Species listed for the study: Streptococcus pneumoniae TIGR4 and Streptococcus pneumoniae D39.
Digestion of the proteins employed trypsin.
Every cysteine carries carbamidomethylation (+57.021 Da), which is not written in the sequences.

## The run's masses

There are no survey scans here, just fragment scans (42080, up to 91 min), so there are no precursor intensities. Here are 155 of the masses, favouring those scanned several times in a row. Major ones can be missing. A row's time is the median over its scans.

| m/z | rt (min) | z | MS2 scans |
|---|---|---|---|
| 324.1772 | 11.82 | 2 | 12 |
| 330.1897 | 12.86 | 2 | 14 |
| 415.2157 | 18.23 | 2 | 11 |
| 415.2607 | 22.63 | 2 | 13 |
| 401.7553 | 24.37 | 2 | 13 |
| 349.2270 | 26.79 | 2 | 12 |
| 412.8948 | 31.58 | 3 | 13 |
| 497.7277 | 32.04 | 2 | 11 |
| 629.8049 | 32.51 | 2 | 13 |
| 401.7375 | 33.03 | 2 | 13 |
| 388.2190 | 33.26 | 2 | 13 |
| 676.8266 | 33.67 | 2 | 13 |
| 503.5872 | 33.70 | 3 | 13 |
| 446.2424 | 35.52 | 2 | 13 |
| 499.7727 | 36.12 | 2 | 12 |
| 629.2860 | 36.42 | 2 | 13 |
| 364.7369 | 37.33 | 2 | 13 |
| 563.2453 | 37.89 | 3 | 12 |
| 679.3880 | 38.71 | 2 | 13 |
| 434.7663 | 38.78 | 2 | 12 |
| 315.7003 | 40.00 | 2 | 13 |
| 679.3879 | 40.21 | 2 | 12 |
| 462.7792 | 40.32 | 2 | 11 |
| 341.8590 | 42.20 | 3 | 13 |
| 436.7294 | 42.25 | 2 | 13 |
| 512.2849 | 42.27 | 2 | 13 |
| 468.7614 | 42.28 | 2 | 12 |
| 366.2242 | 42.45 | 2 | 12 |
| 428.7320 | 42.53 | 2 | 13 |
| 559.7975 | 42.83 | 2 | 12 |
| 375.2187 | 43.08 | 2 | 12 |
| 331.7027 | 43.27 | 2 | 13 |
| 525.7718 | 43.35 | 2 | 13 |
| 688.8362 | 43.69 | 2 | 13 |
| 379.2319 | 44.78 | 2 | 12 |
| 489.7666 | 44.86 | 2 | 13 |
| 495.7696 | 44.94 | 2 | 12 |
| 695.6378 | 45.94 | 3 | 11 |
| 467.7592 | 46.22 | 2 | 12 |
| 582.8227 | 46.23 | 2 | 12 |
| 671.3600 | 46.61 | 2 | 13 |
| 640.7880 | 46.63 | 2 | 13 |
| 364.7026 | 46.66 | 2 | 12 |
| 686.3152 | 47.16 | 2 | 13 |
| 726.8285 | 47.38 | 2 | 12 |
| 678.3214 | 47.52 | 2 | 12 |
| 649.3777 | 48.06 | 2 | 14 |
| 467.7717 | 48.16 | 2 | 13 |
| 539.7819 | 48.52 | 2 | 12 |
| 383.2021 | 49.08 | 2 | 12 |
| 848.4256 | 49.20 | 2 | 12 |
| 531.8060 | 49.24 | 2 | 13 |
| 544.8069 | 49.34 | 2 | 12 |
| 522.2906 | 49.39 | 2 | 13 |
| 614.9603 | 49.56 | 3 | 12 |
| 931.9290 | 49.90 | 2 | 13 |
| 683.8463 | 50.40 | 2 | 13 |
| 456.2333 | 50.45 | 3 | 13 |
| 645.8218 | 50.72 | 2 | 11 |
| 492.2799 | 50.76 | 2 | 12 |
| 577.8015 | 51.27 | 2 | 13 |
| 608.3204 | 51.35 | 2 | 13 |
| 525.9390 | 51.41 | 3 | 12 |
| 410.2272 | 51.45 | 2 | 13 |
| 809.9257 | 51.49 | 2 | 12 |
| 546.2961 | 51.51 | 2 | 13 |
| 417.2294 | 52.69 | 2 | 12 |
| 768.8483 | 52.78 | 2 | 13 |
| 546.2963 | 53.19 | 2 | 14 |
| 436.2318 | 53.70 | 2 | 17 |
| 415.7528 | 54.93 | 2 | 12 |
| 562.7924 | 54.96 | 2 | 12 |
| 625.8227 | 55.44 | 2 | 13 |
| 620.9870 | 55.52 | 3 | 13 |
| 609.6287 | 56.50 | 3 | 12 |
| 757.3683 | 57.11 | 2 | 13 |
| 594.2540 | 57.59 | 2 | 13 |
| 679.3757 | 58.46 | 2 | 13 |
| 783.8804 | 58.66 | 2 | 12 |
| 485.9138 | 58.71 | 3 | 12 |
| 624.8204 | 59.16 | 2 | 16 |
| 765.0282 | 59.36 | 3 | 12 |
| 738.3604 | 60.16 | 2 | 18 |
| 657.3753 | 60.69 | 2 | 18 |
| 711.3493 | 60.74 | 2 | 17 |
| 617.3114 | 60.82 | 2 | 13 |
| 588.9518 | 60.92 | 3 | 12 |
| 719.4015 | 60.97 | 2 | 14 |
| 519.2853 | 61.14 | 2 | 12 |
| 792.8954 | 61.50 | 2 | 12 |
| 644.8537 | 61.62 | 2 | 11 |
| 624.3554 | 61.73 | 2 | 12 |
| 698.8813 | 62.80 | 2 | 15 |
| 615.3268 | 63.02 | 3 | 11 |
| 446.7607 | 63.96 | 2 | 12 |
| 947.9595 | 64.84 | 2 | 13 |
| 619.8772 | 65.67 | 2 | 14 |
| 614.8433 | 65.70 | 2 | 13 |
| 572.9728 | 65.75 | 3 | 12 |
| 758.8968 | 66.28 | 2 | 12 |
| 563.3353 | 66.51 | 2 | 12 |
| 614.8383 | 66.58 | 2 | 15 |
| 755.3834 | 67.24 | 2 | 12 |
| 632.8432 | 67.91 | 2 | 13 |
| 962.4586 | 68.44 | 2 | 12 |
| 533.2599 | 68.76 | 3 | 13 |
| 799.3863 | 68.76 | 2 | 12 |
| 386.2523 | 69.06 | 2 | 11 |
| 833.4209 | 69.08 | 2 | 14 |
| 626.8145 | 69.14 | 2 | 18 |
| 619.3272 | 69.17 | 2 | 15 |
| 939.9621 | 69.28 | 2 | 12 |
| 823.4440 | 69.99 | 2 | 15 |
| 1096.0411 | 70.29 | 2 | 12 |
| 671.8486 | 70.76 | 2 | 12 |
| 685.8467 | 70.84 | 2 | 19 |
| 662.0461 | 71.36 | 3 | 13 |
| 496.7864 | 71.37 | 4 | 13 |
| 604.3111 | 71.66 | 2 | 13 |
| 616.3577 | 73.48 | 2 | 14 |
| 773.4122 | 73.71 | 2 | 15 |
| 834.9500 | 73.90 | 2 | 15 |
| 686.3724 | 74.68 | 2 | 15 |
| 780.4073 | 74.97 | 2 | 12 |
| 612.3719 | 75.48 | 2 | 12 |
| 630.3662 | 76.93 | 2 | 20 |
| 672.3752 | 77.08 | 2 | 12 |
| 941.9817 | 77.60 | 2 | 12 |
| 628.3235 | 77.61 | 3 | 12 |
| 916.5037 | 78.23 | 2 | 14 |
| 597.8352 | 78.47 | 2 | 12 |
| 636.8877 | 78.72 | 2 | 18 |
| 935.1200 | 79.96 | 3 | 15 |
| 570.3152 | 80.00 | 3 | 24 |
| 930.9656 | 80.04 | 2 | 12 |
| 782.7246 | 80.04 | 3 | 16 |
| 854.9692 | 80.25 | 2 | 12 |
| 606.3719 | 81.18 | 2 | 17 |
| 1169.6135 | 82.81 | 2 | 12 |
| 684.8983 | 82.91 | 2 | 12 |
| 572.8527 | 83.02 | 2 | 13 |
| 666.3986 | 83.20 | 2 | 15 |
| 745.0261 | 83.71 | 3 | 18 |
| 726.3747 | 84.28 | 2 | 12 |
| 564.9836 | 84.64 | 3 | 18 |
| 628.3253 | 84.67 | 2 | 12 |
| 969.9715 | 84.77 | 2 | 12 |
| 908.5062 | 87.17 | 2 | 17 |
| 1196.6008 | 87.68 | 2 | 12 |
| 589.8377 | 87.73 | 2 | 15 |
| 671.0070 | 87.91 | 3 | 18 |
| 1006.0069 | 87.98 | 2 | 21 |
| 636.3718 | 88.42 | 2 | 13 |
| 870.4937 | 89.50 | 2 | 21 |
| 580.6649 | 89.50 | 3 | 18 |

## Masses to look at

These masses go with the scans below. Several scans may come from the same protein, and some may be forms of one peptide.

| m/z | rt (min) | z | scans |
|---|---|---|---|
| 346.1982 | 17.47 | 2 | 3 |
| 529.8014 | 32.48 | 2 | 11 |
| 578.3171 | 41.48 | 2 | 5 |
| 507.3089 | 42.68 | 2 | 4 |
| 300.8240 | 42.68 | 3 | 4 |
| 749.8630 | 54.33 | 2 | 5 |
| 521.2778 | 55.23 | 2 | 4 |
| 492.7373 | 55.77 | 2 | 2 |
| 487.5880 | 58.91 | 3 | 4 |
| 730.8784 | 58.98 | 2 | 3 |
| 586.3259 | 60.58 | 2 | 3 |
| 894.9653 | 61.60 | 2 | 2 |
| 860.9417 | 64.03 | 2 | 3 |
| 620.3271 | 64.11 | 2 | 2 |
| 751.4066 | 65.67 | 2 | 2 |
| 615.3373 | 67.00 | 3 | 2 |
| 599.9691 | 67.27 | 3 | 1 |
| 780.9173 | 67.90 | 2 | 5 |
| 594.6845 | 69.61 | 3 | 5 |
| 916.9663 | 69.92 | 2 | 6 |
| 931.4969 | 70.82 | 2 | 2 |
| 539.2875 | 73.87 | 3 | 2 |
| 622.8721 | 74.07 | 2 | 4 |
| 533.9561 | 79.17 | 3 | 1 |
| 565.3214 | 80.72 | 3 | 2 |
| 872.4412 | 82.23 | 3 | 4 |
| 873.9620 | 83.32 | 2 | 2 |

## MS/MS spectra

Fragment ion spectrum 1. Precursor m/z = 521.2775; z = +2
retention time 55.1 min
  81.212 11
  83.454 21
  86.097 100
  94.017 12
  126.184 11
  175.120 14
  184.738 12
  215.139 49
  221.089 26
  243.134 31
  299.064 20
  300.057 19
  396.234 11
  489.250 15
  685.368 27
Ions assigned: y1 +R 175.120, y3 +WQ 489.250, y5 +PV 685.368, b2 +IE 243.134, a2 215.139, L/I immonium 86.097
Call: IENPVWQR
Certainty: high, 98%
From: Cmp-binding-factor 1 (cbf1, A0A0H2ZNW3)

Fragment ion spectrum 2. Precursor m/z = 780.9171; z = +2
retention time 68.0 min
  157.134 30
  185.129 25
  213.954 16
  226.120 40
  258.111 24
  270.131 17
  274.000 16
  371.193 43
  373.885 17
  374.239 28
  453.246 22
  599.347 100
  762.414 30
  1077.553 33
Ions assigned: y3 +LNK 374.239, y5 +PQ 599.347, y6 +Y 762.414, y9 +SEV 1077.553, b2 +LA 185.129, b4 +DA 371.193, a2 157.134, internal-PQ 226.120, internal-PQLN 453.246
Call: LADAISEVYPQLNK
Certainty: fairly high, 90%
From: Cmp-binding-factor 1 (cbf1, A0A0H2ZNW3)

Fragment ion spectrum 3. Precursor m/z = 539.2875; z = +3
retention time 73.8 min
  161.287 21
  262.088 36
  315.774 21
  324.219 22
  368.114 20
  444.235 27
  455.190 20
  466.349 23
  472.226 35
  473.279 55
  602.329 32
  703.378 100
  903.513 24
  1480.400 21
Ions assigned: y5 602.329, y6 +T 703.378, b2 +M[Oxidation]N 262.088, b4 +PL 472.226
Call: M[Oxidation]NPLIQSLTEGQLR
Certainty: fairly high, 90%
From: Large ribosomal subunit protein bL19 (rplS, Q04K32)

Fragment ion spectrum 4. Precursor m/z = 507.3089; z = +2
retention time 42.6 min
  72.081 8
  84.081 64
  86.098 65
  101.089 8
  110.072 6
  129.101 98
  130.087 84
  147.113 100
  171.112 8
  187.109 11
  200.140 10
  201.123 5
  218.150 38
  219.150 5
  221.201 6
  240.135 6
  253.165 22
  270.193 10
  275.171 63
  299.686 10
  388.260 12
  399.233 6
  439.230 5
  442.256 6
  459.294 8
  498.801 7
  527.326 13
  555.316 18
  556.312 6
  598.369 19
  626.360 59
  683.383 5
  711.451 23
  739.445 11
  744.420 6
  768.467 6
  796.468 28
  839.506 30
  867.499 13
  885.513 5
Ions assigned: y1 +K 147.113, y2 +A 218.150, y3 +G 275.171, y4 +I 388.260, y5 +A 459.294, y8 +EGV 744.420, b2 +LR 270.193, b3 +E 399.233, b5 +GV 555.316, b6 +A 626.360, b7 +I 739.445, b8 +G 796.468, b9 +A 867.499, y1-H2O 129.101, y1-NH3 130.087, y2-H2O 200.140, y2-NH3 201.123, y7-NH3^2 299.686, y9-NH3^2 442.256, b2-NH3 253.165, b4-NH3 439.230, a5 527.326, a6 598.369, a7 711.451, a8 768.467, a9 839.506, p-NH3^2 498.801, internal-VA 171.112, V immonium 72.081, K-NH3 immonium 84.081, L/I immonium 86.098
Call: LREGVAIGAK
Certainty: high, 99%
From: Large ribosomal subunit protein uL5 (rplE, Q04MM4)

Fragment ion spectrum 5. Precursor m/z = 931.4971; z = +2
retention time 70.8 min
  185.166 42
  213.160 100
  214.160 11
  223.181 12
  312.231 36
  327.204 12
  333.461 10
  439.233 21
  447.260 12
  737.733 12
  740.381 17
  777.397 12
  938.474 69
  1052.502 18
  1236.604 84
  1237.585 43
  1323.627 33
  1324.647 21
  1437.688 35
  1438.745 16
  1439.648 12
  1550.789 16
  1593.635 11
Ions assigned: y3 +YTR 439.233, y6 +GMI 740.381, y8 +PT 938.474, y9 +N 1052.502, y11 +PS 1236.604, y12 +S 1323.627, y13 +N 1437.688, y14 +L 1550.789, b2 +VL 213.160, b3 +V 312.231, a2 185.166, internal-VLN 327.204
Call: VLVLNSPSNPTGMIYTR
Certainty: high, 99%
From: Aminotransferase (aspC, A0A0H2ZNI6)

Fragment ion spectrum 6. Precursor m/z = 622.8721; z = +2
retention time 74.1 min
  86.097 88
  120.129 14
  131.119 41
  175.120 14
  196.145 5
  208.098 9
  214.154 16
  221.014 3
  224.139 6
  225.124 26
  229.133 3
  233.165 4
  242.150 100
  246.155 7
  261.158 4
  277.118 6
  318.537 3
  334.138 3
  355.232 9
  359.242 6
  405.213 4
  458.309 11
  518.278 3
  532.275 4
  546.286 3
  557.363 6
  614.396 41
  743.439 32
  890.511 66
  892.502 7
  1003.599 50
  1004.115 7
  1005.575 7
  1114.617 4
Ions assigned: y1 +R 175.120, y2 +A 246.155, y3 +I 359.242, y4 +V 458.309, y6 +GV 614.396, y7 +E 743.439, y8 +F 890.511, y9 +I 1003.599, b2 +IQ 242.150, b3 +I 355.232, y2-NH3 229.133, y10-NH3 1114.617, b2-H2O 224.139, b2-NH3 225.124, a2 214.154, internal-IF-CO 233.165, internal-IF 261.158, internal-FE 277.118, internal-FEG 334.138, L/I immonium 86.097
Call: IQIFEGVVIAR
Certainty: high, 99%
From: Large ribosomal subunit protein bL19 (rplS, Q04K32)

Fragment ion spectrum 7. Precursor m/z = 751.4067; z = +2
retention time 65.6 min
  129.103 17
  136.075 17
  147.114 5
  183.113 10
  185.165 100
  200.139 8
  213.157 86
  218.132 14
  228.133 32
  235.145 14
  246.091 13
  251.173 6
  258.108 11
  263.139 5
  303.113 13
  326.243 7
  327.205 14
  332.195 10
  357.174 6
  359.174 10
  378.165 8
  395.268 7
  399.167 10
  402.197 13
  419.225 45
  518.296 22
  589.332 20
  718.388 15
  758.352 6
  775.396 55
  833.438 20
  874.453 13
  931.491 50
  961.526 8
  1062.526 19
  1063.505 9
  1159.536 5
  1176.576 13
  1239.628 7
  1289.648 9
Ions assigned: y1 +K 147.114, y3 +NA 332.195, y4 +S 419.225, y5 +V 518.296, y6 +A 589.332, y8 +GE 775.396, y9 +V 874.453, y10 +G 931.491, y11 +M 1062.526, y12 +N 1176.576, y13 +L 1289.648, b2 +IV 213.157, b3 +L 326.243, y1-H2O 129.103, y2-H2O 200.139, y4-NH3 402.197, y12-NH3 1159.536, a2 185.165, internal-LN 228.133, internal-NM 246.091, internal-GEA 258.108, internal-NMG 303.113, internal-VLN 327.205, internal-LNM 359.174
Call: IVLNMGVGEAVSNAK
Certainty: high, 99%
From: Large ribosomal subunit protein uL5 (rplE, Q04MM4)

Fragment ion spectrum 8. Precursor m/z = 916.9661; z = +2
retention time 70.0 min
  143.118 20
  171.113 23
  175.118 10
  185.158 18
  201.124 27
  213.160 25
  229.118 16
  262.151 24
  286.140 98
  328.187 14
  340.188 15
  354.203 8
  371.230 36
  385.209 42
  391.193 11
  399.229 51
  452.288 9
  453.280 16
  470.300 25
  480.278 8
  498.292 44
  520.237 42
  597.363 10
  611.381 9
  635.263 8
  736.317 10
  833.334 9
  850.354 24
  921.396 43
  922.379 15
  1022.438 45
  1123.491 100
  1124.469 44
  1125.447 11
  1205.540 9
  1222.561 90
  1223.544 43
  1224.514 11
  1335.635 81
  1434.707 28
Ions assigned: y1 +R 175.118, y2 +S 262.151, y3 +E 391.193, y4 +E 520.237, y5 +D 635.263, y6 +T 736.317, y7 +N 850.354, y8 +A 921.396, y9 +T 1022.438, y10 +T 1123.491, y11 +V 1222.561, y12 +I 1335.635, y13 +V 1434.707, b2 +GL 171.113, b3 +D 286.140, b4 +I 399.229, b5 +V 498.292, b6 +I 611.381, y7-NH3 833.334, y11-NH3 1205.540, b5-H2O 480.278, a2 143.118, a4 371.230, a5 470.300, internal-VT 201.124, internal-IV 213.160, internal-LD 229.118, internal-DIV 328.187
Call: GLDIVIVTTANTDEESR
Certainty: high, 99%
From: Large ribosomal subunit protein uL5 (rplE, Q04MM4)

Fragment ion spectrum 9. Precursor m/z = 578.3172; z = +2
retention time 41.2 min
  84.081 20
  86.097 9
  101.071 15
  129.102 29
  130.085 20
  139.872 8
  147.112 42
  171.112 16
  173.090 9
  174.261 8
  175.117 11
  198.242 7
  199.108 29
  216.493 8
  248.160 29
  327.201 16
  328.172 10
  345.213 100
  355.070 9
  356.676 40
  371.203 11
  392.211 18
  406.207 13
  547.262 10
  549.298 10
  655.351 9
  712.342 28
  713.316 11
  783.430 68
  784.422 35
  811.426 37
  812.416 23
Ions assigned: y1 +K 147.112, y2 +T 248.160, y3 +P 345.213, b3 +VRD 371.203, b5^2 +FH 328.172, b6 +G 712.342, b6^2 356.676, b7 +V 811.426, b7^2 406.207, y1-H2O 129.102, y1-NH3 130.085, y3-H2O 327.201, internal-PT-CO 171.112, internal-PT 199.108, K-NH3 immonium 84.081
Call: VRDFHGVPTK
Certainty: high, 99%
From: Large ribosomal subunit protein uL5 (rplE, Q04MM4)

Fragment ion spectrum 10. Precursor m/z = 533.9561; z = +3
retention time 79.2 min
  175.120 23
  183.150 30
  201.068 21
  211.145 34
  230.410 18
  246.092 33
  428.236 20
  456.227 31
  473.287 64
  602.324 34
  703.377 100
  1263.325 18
Relative to scan 3, the neutral mass is about 15.99 Da lighter. The peaks in common include scan 3's y5 and y6. Moved by the same mass: that scan's b2 to 246.092, b4 to 456.227.
Ions assigned: y1 +R 175.120, y4 +GQL 473.287, y5 +E 602.324, y6 +T 703.377, b2 +MN 246.092, b4 +PL 456.227, a4 428.236, internal-PL-CO 183.150, internal-PL 211.145
Call: MNPLIQSLTEGQLR
Certainty: fairly high, 90%
From: Large ribosomal subunit protein bL19 (rplS, Q04K32)

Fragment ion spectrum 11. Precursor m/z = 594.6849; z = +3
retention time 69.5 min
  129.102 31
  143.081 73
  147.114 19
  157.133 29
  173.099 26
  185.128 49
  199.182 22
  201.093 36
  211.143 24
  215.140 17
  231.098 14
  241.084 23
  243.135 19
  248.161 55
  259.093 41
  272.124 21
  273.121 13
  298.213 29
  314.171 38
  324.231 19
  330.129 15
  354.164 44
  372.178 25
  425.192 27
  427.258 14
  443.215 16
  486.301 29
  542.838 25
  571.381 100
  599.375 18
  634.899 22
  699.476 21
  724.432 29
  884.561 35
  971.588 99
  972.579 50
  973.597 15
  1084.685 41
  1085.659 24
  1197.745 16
Ions assigned: y1 +K 147.114, y2 +T 248.161, y5 +PLI 571.381, y6 +K 699.476, y8 +GQ 884.561, y9 +S 971.588, y9^2 486.301, y10 +I 1084.685, y10^2 542.838, y11 +L 1197.745, y11^2 599.375, y12^2 +A 634.899, b2 +AA 143.081, b3 +E 272.124, y1-H2O 129.102, internal-LA-CO 157.133, internal-LA 185.128, internal-PL 211.143, internal-IT 215.140, internal-EE-CO 231.098, internal-EE-H2O 241.084, internal-EL 243.135, internal-EE 259.093, internal-SGQ 273.121, internal-LAL 298.213, internal-ELA 314.171, internal-AEE 330.129, internal-EEL-H2O 354.164, internal-EEL 372.178, internal-ELAL 427.258, internal-AEEL 443.215
Call: AAEELALISGQKPLITK
Certainty: high, 99%
From: Large ribosomal subunit protein uL5 (rplE, Q04MM4)

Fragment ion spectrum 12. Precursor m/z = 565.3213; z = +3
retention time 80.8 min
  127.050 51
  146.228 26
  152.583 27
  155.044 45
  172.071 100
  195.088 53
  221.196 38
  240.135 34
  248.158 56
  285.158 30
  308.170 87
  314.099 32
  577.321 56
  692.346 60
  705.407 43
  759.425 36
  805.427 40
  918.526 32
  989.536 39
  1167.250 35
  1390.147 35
Ions assigned: y2 +TK 248.158, y5 +SEI 577.321, y6 +D 692.346, y7 +I 805.427, y8 +L 918.526, y9 +A 989.536, b2 +GN 172.071, b3 +L 285.158, b7 705.407, b2-NH3 155.044, b8-NH3 759.425, internal-GH 195.088, internal-LGH 308.170
Call: GNLLGHIALIDSEITK
Certainty: high, 99%
From: Cmp-binding-factor 1 (cbf1, A0A0H2ZNW3)

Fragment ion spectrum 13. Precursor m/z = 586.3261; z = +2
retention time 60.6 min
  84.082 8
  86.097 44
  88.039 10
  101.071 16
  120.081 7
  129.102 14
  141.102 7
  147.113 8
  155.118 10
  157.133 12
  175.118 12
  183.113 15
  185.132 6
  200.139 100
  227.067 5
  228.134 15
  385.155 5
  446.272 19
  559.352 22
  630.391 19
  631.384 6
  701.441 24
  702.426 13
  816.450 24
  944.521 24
Ions assigned: y1 +R 175.118, y4 +ASI 446.272, y5 +I 559.352, y6 +A 630.391, y7 +A 701.441, y8 +D 816.450, y9 +Q 944.521, b2 +NI 228.134, a2 200.139, L/I immonium 86.097, D immonium 88.039, Q immonium 101.071
Call: NIQDAAIASIR
Certainty: high, 99%
From: Aminotransferase (aspC, A0A0H2ZNI6)

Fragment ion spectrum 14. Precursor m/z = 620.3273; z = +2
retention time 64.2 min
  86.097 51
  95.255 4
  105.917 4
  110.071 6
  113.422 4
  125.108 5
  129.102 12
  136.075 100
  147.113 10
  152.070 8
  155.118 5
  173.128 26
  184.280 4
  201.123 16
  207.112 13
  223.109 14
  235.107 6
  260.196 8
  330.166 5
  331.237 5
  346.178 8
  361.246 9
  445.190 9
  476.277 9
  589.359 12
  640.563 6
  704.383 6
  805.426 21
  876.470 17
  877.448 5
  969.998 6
Ions assigned: y1 +K 147.113, y2 +L 260.196, y3 +T 361.246, y4 +D 476.277, y5 +L 589.359, y6 +D 704.383, y7 +T 805.426, y8 +A 876.470, b2 +LS 201.123, y1-H2O 129.102, b3-H2O 346.178, a2 173.128, internal-YA-CO 207.112, internal-YA 235.107, internal-TDL 330.166, internal-TDLD 445.190, L/I immonium 86.097, Y immonium 136.075
Call: LSYATDLDTLK
Certainty: high, 99%
From: Aminotransferase (aspC, A0A0H2ZNI6)

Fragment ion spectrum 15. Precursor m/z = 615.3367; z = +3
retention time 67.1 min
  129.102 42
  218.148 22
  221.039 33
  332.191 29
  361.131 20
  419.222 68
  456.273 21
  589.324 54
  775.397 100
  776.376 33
Compared with scan 7, the neutral mass is about 342.19 Da heavier. Recurring here: scan 7's y3, y4, y6 and y8.
Ions assigned: y2 +AK 218.148, y3 +N 332.191, y4 +S 419.222, y6 +AV 589.324, y8 +GE 775.397, b4 456.273, y1-H2O 129.102
Call: VDKIVLNMGVGEAVSNAK
Certainty: fairly high, 90%
From: Large ribosomal subunit protein uL5 (rplE, Q04MM4)

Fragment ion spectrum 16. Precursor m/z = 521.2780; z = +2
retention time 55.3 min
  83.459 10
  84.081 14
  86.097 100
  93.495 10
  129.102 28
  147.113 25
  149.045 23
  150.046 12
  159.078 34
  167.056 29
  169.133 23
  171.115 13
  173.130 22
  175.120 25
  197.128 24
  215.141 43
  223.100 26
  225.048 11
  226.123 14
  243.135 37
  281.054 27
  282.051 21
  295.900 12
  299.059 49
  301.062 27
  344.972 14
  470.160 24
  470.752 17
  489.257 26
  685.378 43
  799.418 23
Same precursor as scan 1 and at about the same time. Shared peaks include that scan's b2, y1, y3 and y5.
Ions assigned: y1 +R 175.120, y3 +WQ 489.257, y5 +PV 685.378, y6 +N 799.418, b2 +IE 243.135, a2 215.141, L/I immonium 86.097
Call: IENPVWQR
Certainty: high, 98%
From: Cmp-binding-factor 1 (cbf1, A0A0H2ZNW3)

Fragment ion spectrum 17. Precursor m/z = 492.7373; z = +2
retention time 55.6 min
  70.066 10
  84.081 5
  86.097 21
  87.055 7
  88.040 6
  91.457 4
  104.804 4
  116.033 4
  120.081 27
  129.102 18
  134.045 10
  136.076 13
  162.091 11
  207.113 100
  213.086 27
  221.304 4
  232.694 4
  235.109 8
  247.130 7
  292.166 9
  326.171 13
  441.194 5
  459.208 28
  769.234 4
Ions assigned: y1 +D 134.045, y2 +L 247.130, y4 +PD 459.208, b2 +SF 235.109, y1-H2O 116.033, y4-H2O 441.194, a2 207.113, internal-PD 213.086, internal-YK 292.166, internal-PDL 326.171, P immonium 70.066, K-NH3 immonium 84.081, L/I immonium 86.097, D immonium 88.040, F immonium 120.081, Y immonium 136.076
Call: SFYKPDLD
Certainty: high, 99%
From: Cmp-binding-factor 1 (cbf1, A0A0H2ZNW3)

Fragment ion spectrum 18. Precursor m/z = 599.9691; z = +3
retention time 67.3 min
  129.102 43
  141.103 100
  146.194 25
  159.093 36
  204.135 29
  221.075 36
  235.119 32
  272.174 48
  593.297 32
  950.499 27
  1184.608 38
Ions assigned: y2 +GK 204.135, y9 950.499, y11 +PH 1184.608, y1-H2O 129.102, a2 272.174, W immonium 159.093
Call: LWDAQPHNIEAFTAGK
Certainty: low, 60%
From: Cmp-binding-factor 1 (cbf1, A0A0H2ZNW3), if the peptide is right

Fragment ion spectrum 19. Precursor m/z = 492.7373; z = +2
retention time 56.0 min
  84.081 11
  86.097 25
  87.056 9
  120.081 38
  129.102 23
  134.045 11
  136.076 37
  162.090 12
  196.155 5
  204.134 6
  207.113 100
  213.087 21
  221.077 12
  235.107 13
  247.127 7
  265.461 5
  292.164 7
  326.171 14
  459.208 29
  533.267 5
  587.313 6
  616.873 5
The same precursor as scan 17 and at about the same time. Shared peaks include that scan's b2, y1, y2 and y4.
Ions assigned: y1 +D 134.045, y2 +L 247.127, y4 +PD 459.208, y5 +K 587.313, b2 +SF 235.107, a2 207.113, internal-PD 213.087, internal-YK 292.164, internal-PDL 326.171, K-NH3 immonium 84.081, L/I immonium 86.097, F immonium 120.081, Y immonium 136.076
Call: SFYKPDLD
Certainty: high, 99%
From: Cmp-binding-factor 1 (cbf1, A0A0H2ZNW3)

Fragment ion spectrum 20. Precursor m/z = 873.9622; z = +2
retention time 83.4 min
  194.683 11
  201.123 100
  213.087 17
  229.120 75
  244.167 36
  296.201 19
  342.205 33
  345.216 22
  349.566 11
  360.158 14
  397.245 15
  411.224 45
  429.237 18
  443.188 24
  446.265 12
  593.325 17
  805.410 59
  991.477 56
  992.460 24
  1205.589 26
Ions assigned: y2 +PK 244.167, y3 +T 345.216, y4 +T 446.265, y5 +F 593.325, y7 +PD 805.410, y9 +GE 991.477, y11 +TL 1205.589, b2 +DI 229.120, b3 +L 342.205, b4 +S 429.237, b4-H2O 411.224, a2 201.123, internal-PD 213.087, internal-PDF 360.158
Call: DILSLTLGEPDFTTPK
Certainty: high, 99%
From: Aminotransferase (aspC, A0A0H2ZNI6)

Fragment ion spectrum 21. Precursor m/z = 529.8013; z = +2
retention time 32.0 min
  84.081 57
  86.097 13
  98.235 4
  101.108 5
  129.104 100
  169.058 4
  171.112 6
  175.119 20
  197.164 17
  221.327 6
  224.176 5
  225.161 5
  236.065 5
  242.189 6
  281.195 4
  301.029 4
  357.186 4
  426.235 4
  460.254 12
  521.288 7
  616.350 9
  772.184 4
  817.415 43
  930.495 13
Ions assigned: y1 +R 175.119, y4 +GVE 460.254, y6 +GV 616.350, y8 +SN 817.415, y9 +I 930.495, b2 +KI 242.189, y7-NH3^2 357.186, b2-H2O 224.176, b2-NH3 225.161, b4-NH3 426.235, a1 101.108, p-NH3^2 521.288, K-NH3 immonium 84.081, L/I immonium 86.097
Call: KISNGVGVER
Certainty: high, 99%
From: a variant or close relative of Large ribosomal subunit protein bL19 (rplS, Q04K32)

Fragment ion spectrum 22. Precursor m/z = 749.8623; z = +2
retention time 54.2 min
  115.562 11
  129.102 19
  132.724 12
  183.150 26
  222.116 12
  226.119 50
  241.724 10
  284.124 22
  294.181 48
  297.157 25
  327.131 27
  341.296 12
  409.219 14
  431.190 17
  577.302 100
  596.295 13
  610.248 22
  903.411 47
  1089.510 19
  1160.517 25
Ions assigned: y2 +FK 294.181, y5 +PAD 577.302, y8 +PND 903.411, y11 +AGE 1160.517, b6 596.295, y1-H2O 129.102, a2 183.150, internal-PQ 226.119, internal-GEP 284.124, internal-PQA 297.157, internal-PND 327.131, internal-PADF 431.190, internal-PNDPAD 610.248
Call: LPQAGEPNDPADFK
Certainty: fairly high, 90%
From: Cmp-binding-factor 1 (cbf1, A0A0H2ZNW3)

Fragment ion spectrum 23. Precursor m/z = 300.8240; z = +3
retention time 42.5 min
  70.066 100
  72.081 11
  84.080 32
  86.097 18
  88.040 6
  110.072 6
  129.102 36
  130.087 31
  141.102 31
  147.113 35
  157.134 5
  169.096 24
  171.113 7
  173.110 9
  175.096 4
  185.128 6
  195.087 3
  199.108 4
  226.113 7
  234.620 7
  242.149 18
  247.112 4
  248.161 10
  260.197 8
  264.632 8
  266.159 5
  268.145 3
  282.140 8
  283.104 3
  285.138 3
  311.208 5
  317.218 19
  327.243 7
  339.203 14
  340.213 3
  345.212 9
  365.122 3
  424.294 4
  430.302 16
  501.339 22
Compared with scan 9, this peptide measures about 255.17 Da lighter. The peaks in common include that scan's y1, y2 and y3.
Ions assigned: y1 +K 147.113, y2 +T 248.161, y3 +P 345.212, y3^2 173.110, y1-H2O 129.102, y1-NH3 130.087, y5-H2O^2 242.149, a1 88.040, internal-PT-CO 171.113, internal-HG 195.087, internal-PT 199.108, P immonium 70.066, V immonium 72.081, K-NH3 immonium 84.080, H immonium 110.072
Call: DFHGVPTK
Certainty: fairly high, 90%
From: Large ribosomal subunit protein uL5 (rplE, Q04MM4)

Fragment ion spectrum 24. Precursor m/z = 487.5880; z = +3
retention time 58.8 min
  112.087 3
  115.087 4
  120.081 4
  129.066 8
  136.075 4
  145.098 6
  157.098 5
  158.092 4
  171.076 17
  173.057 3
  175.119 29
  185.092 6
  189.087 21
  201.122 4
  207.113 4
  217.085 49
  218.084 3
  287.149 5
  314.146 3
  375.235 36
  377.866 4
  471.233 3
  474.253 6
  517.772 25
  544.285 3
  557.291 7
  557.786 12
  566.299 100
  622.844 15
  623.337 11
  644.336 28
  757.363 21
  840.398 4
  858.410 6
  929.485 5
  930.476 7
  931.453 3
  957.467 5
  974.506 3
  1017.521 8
Ions assigned: y1 +R 175.119, y3 +TV 375.235, y6 +PGD 644.336, y8^2 +FR 474.253, y9^2 +S 517.772, y10^2 +P 566.299, y10^3 377.866, y11^2 +I 622.844, b2 +TD 217.085, y1-NH3 158.092, y8-NH3 930.476, y10-H2O^2 557.291, y10-NH3^2 557.786, a2 189.087, internal-PS-CO 157.098, internal-GD 173.057, internal-PS 185.092, internal-TV 201.122, R-NH3 immonium 112.087, F immonium 120.081
Call: TDIPSFRPGDTVR
Certainty: high, 99%
From: Large ribosomal subunit protein bL19 (rplS, Q04K32)

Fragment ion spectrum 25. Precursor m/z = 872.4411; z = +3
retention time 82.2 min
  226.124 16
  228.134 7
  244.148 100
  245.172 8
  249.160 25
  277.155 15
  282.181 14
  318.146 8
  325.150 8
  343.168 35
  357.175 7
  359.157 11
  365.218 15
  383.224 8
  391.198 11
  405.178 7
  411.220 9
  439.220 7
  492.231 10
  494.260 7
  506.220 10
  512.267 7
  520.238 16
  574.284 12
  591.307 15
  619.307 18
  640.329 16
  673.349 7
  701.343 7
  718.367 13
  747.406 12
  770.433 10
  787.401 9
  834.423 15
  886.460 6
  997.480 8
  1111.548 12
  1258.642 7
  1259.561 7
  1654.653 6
Ions assigned: y7 747.406, y8 +S 834.423, y10 +NY 1111.548, b2 +YL 277.155, b3 +N 391.198, b4 +E 520.238, b5 +V 619.307, b6 +V 718.367, b8 +PA 886.460, y8-CH4SO 770.433, b6-NH3 701.343, a2 249.160, internal-PAL 282.181, internal-VM[Oxidation]A 318.146, internal-LNE 357.175, internal-TEQ 359.157, internal-EQF 405.178, internal-TEQF 506.220, internal-PALTE 512.267, internal-PALTEQ 640.329
Call: YLNEVVPALTEQFNYSSVM[Oxidation]AVPK
Certainty: fairly high, 90%
From: Large ribosomal subunit protein uL5 (rplE, Q04MM4)

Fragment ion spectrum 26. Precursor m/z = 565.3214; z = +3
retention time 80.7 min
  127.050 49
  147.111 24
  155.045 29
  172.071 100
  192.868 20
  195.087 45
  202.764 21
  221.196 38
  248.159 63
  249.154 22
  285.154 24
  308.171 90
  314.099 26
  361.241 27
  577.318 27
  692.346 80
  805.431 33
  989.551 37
The same precursor as scan 12 and at about the same time. The peaks in common include scan 12's b2, b3, y2, y5, y6, y7 and y9.
Ions assigned: y1 +K 147.111, y2 +T 248.159, y3 +I 361.241, y5 +SE 577.318, y6 +D 692.346, y7 +I 805.431, y9 +AL 989.551, b2 +GN 172.071, b3 +L 285.154, b2-NH3 155.045, internal-GH 195.087, internal-LGH 308.171
Call: GNLLGHIALIDSEITK
Certainty: high, 99%
From: Cmp-binding-factor 1 (cbf1, A0A0H2ZNW3)

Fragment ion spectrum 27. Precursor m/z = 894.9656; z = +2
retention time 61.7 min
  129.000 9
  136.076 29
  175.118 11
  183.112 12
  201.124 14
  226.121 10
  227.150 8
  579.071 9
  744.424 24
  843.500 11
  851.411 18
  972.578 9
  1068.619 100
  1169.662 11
Ions assigned: y1 +R 175.118, y6 744.424, y7 +V 843.500, y9 +PQ 1068.619, y10 +T 1169.662, a2 201.124, Y immonium 136.076
Call: EVYNNTPQVNQITLR
Certainty: fairly high, 90%
From: Cmp-binding-factor 1 (cbf1, A0A0H2ZNW3)

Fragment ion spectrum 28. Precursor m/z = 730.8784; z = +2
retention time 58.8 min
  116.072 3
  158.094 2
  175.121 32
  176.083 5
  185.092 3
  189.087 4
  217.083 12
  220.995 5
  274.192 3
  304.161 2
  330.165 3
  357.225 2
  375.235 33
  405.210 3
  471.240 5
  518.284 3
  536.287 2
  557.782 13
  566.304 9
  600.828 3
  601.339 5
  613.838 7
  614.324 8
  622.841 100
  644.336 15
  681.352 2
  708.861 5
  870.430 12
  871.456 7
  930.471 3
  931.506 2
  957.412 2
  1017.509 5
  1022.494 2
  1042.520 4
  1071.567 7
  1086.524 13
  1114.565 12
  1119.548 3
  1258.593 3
The same neutral mass as scan 24, in a different charge state and at about the same time. Shared peaks include scan 24's b2, y1, y3, y6, y10^2 and y11^2.
Ions assigned: y1 +R 175.121, y2 +V 274.192, y3 +T 375.235, y6 +PGD 644.336, y10^2 566.304, y11^2 +I 622.841, b2 +TD 217.083, b3 +I 330.165, b10 1086.524, y1-NH3 158.094, y3-H2O 357.225, y8-NH3 930.471, y9-NH3 1017.509, y10-NH3 1114.565, y10-NH3^2 557.782, y11-H2O^2 613.838, y11-NH3^2 614.324, a2 189.087, internal-PS 185.092
Call: TDIPSFRPGDTVR
Certainty: high, 99%
From: Large ribosomal subunit protein bL19 (rplS, Q04K32)

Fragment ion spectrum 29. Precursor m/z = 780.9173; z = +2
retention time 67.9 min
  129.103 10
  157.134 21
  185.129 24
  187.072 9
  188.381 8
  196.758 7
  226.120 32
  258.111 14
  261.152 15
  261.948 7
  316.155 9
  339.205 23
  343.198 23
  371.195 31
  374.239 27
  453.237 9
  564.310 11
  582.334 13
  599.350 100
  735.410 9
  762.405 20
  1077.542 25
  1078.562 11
The same precursor as scan 2 and at about the same time. The peaks in common include that scan's b2, b4, y3, y5, y6 and y9.
Ions assigned: y2 +NK 261.152, y3 +L 374.239, y5 +PQ 599.350, y6 +Y 762.405, y9 +SEV 1077.542, b2 +LA 185.129, b4 +DA 371.195, y1-H2O 129.103, y5-NH3 582.334, a2 157.134, a4 343.198, internal-AD 187.072, internal-PQ 226.120
Call: LADAISEVYPQLNK
Certainty: high, 99%
From: Cmp-binding-factor 1 (cbf1, A0A0H2ZNW3)

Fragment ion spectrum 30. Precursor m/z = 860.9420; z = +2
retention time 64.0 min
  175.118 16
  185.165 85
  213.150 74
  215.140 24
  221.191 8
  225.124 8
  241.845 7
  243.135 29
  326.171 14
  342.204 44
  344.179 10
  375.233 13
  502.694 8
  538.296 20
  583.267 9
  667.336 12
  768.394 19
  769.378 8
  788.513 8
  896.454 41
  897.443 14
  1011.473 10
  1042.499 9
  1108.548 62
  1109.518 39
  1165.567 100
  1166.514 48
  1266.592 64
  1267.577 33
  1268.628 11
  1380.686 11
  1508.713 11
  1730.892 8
Ions assigned: y1 +R 175.118, y3 +TV 375.233, y4 +Y 538.296, y5 +E 667.336, y6 +T 768.394, y7 +Q 896.454, y8 +D 1011.473, y10 +GP 1165.567, y10^2 583.267, y11 +T 1266.592, y13 +EL 1508.713, b3 +VIE 342.204, a2 185.165, internal-LT 215.140, internal-IE-H2O 225.124, internal-IE 243.135, internal-ELT-H2O 326.171, internal-ELT 344.179
Call: VIELTGPDQTEYTVR
Certainty: high, 99%
From: Cmp-binding-factor 1 (cbf1, A0A0H2ZNW3)

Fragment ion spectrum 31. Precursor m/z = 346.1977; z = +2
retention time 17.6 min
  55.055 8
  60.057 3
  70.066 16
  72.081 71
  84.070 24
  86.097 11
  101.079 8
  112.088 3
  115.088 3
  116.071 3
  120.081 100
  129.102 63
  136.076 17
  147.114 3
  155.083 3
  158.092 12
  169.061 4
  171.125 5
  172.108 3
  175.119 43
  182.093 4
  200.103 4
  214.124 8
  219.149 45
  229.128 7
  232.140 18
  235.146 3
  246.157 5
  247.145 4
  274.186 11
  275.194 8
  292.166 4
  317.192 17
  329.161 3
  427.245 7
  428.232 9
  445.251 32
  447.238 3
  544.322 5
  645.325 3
Ions assigned: none made
Call: unassigned

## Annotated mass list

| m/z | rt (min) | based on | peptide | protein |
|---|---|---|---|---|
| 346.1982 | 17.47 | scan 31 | unknown | - |
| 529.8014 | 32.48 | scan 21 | KISNGVGVER | a variant or close relative of rplS |
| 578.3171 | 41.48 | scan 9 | VRDFHGVPTK | rplE |
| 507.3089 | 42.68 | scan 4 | LREGVAIGAK | rplE |
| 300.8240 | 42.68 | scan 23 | DFHGVPTK | rplE |
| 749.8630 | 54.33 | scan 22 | LPQAGEPNDPADFK | cbf1 |
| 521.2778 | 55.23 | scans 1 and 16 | IENPVWQR | cbf1 |
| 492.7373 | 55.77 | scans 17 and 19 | SFYKPDLD | cbf1 |
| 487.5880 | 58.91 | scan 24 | TDIPSFRPGDTVR | rplS |
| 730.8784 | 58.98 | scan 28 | TDIPSFRPGDTVR | rplS |
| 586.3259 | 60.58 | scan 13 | NIQDAAIASIR | aspC |
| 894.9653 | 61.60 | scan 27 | EVYNNTPQVNQITLR | cbf1 |
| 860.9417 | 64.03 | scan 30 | VIELTGPDQTEYTVR | cbf1 |
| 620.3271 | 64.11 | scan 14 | LSYATDLDTLK | aspC |
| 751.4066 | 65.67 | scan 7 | IVLNMGVGEAVSNAK | rplE |
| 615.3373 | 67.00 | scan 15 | VDKIVLNMGVGEAVSNAK | rplE |
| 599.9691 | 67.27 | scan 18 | LWDAQPHNIEAFTAGK (uncertain) | cbf1, if the peptide is right |
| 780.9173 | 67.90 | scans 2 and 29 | LADAISEVYPQLNK | cbf1 |
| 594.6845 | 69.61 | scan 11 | AAEELALISGQKPLITK | rplE |
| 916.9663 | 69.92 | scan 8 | GLDIVIVTTANTDEESR | rplE |
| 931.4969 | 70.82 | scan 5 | VLVLNSPSNPTGMIYTR | aspC |
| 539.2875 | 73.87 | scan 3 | M[Oxidation]NPLIQSLTEGQLR | rplS |
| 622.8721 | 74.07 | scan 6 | IQIFEGVVIAR | rplS |
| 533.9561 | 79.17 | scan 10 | MNPLIQSLTEGQLR | rplS |
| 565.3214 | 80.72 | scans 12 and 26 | GNLLGHIALIDSEITK | cbf1 |
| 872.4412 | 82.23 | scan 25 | YLNEVVPALTEQFNYSSVM[Oxidation]AVPK | rplE |
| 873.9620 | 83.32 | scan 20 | DILSLTLGEPDFTTPK | aspC |

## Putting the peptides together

- Scans 1, 2, 12, 16, 17, 19, 22, 26, 27, 29 and 30: 7 peptides of Cmp-binding-factor 1 (cbf1, A0A0H2ZNW3). These scans cover residues 76-104, 125-132, 172-185, 200-230 and 310-317 of its 317 residues. Scan 18 may belong here too.
- Scans 3, 6, 10, 21, 24 and 28: 4 peptides of Large ribosomal subunit protein bL19 (rplS, Q04K32) or of its close relatives.
- Scans 4, 7, 8, 9, 11, 15, 23 and 25: 8 peptides of Large ribosomal subunit protein uL5 (rplE, Q04MM4). These scans cover residues 9-49, 54-70, 80-89, 112-121 and 152-168 of its 180 residues.
- Scans 5, 13, 14 and 20: 4 peptides of Aminotransferase (aspC, A0A0H2ZNI6). These scans cover residues 31-57, 167-183 and 370-380 of its 395 residues.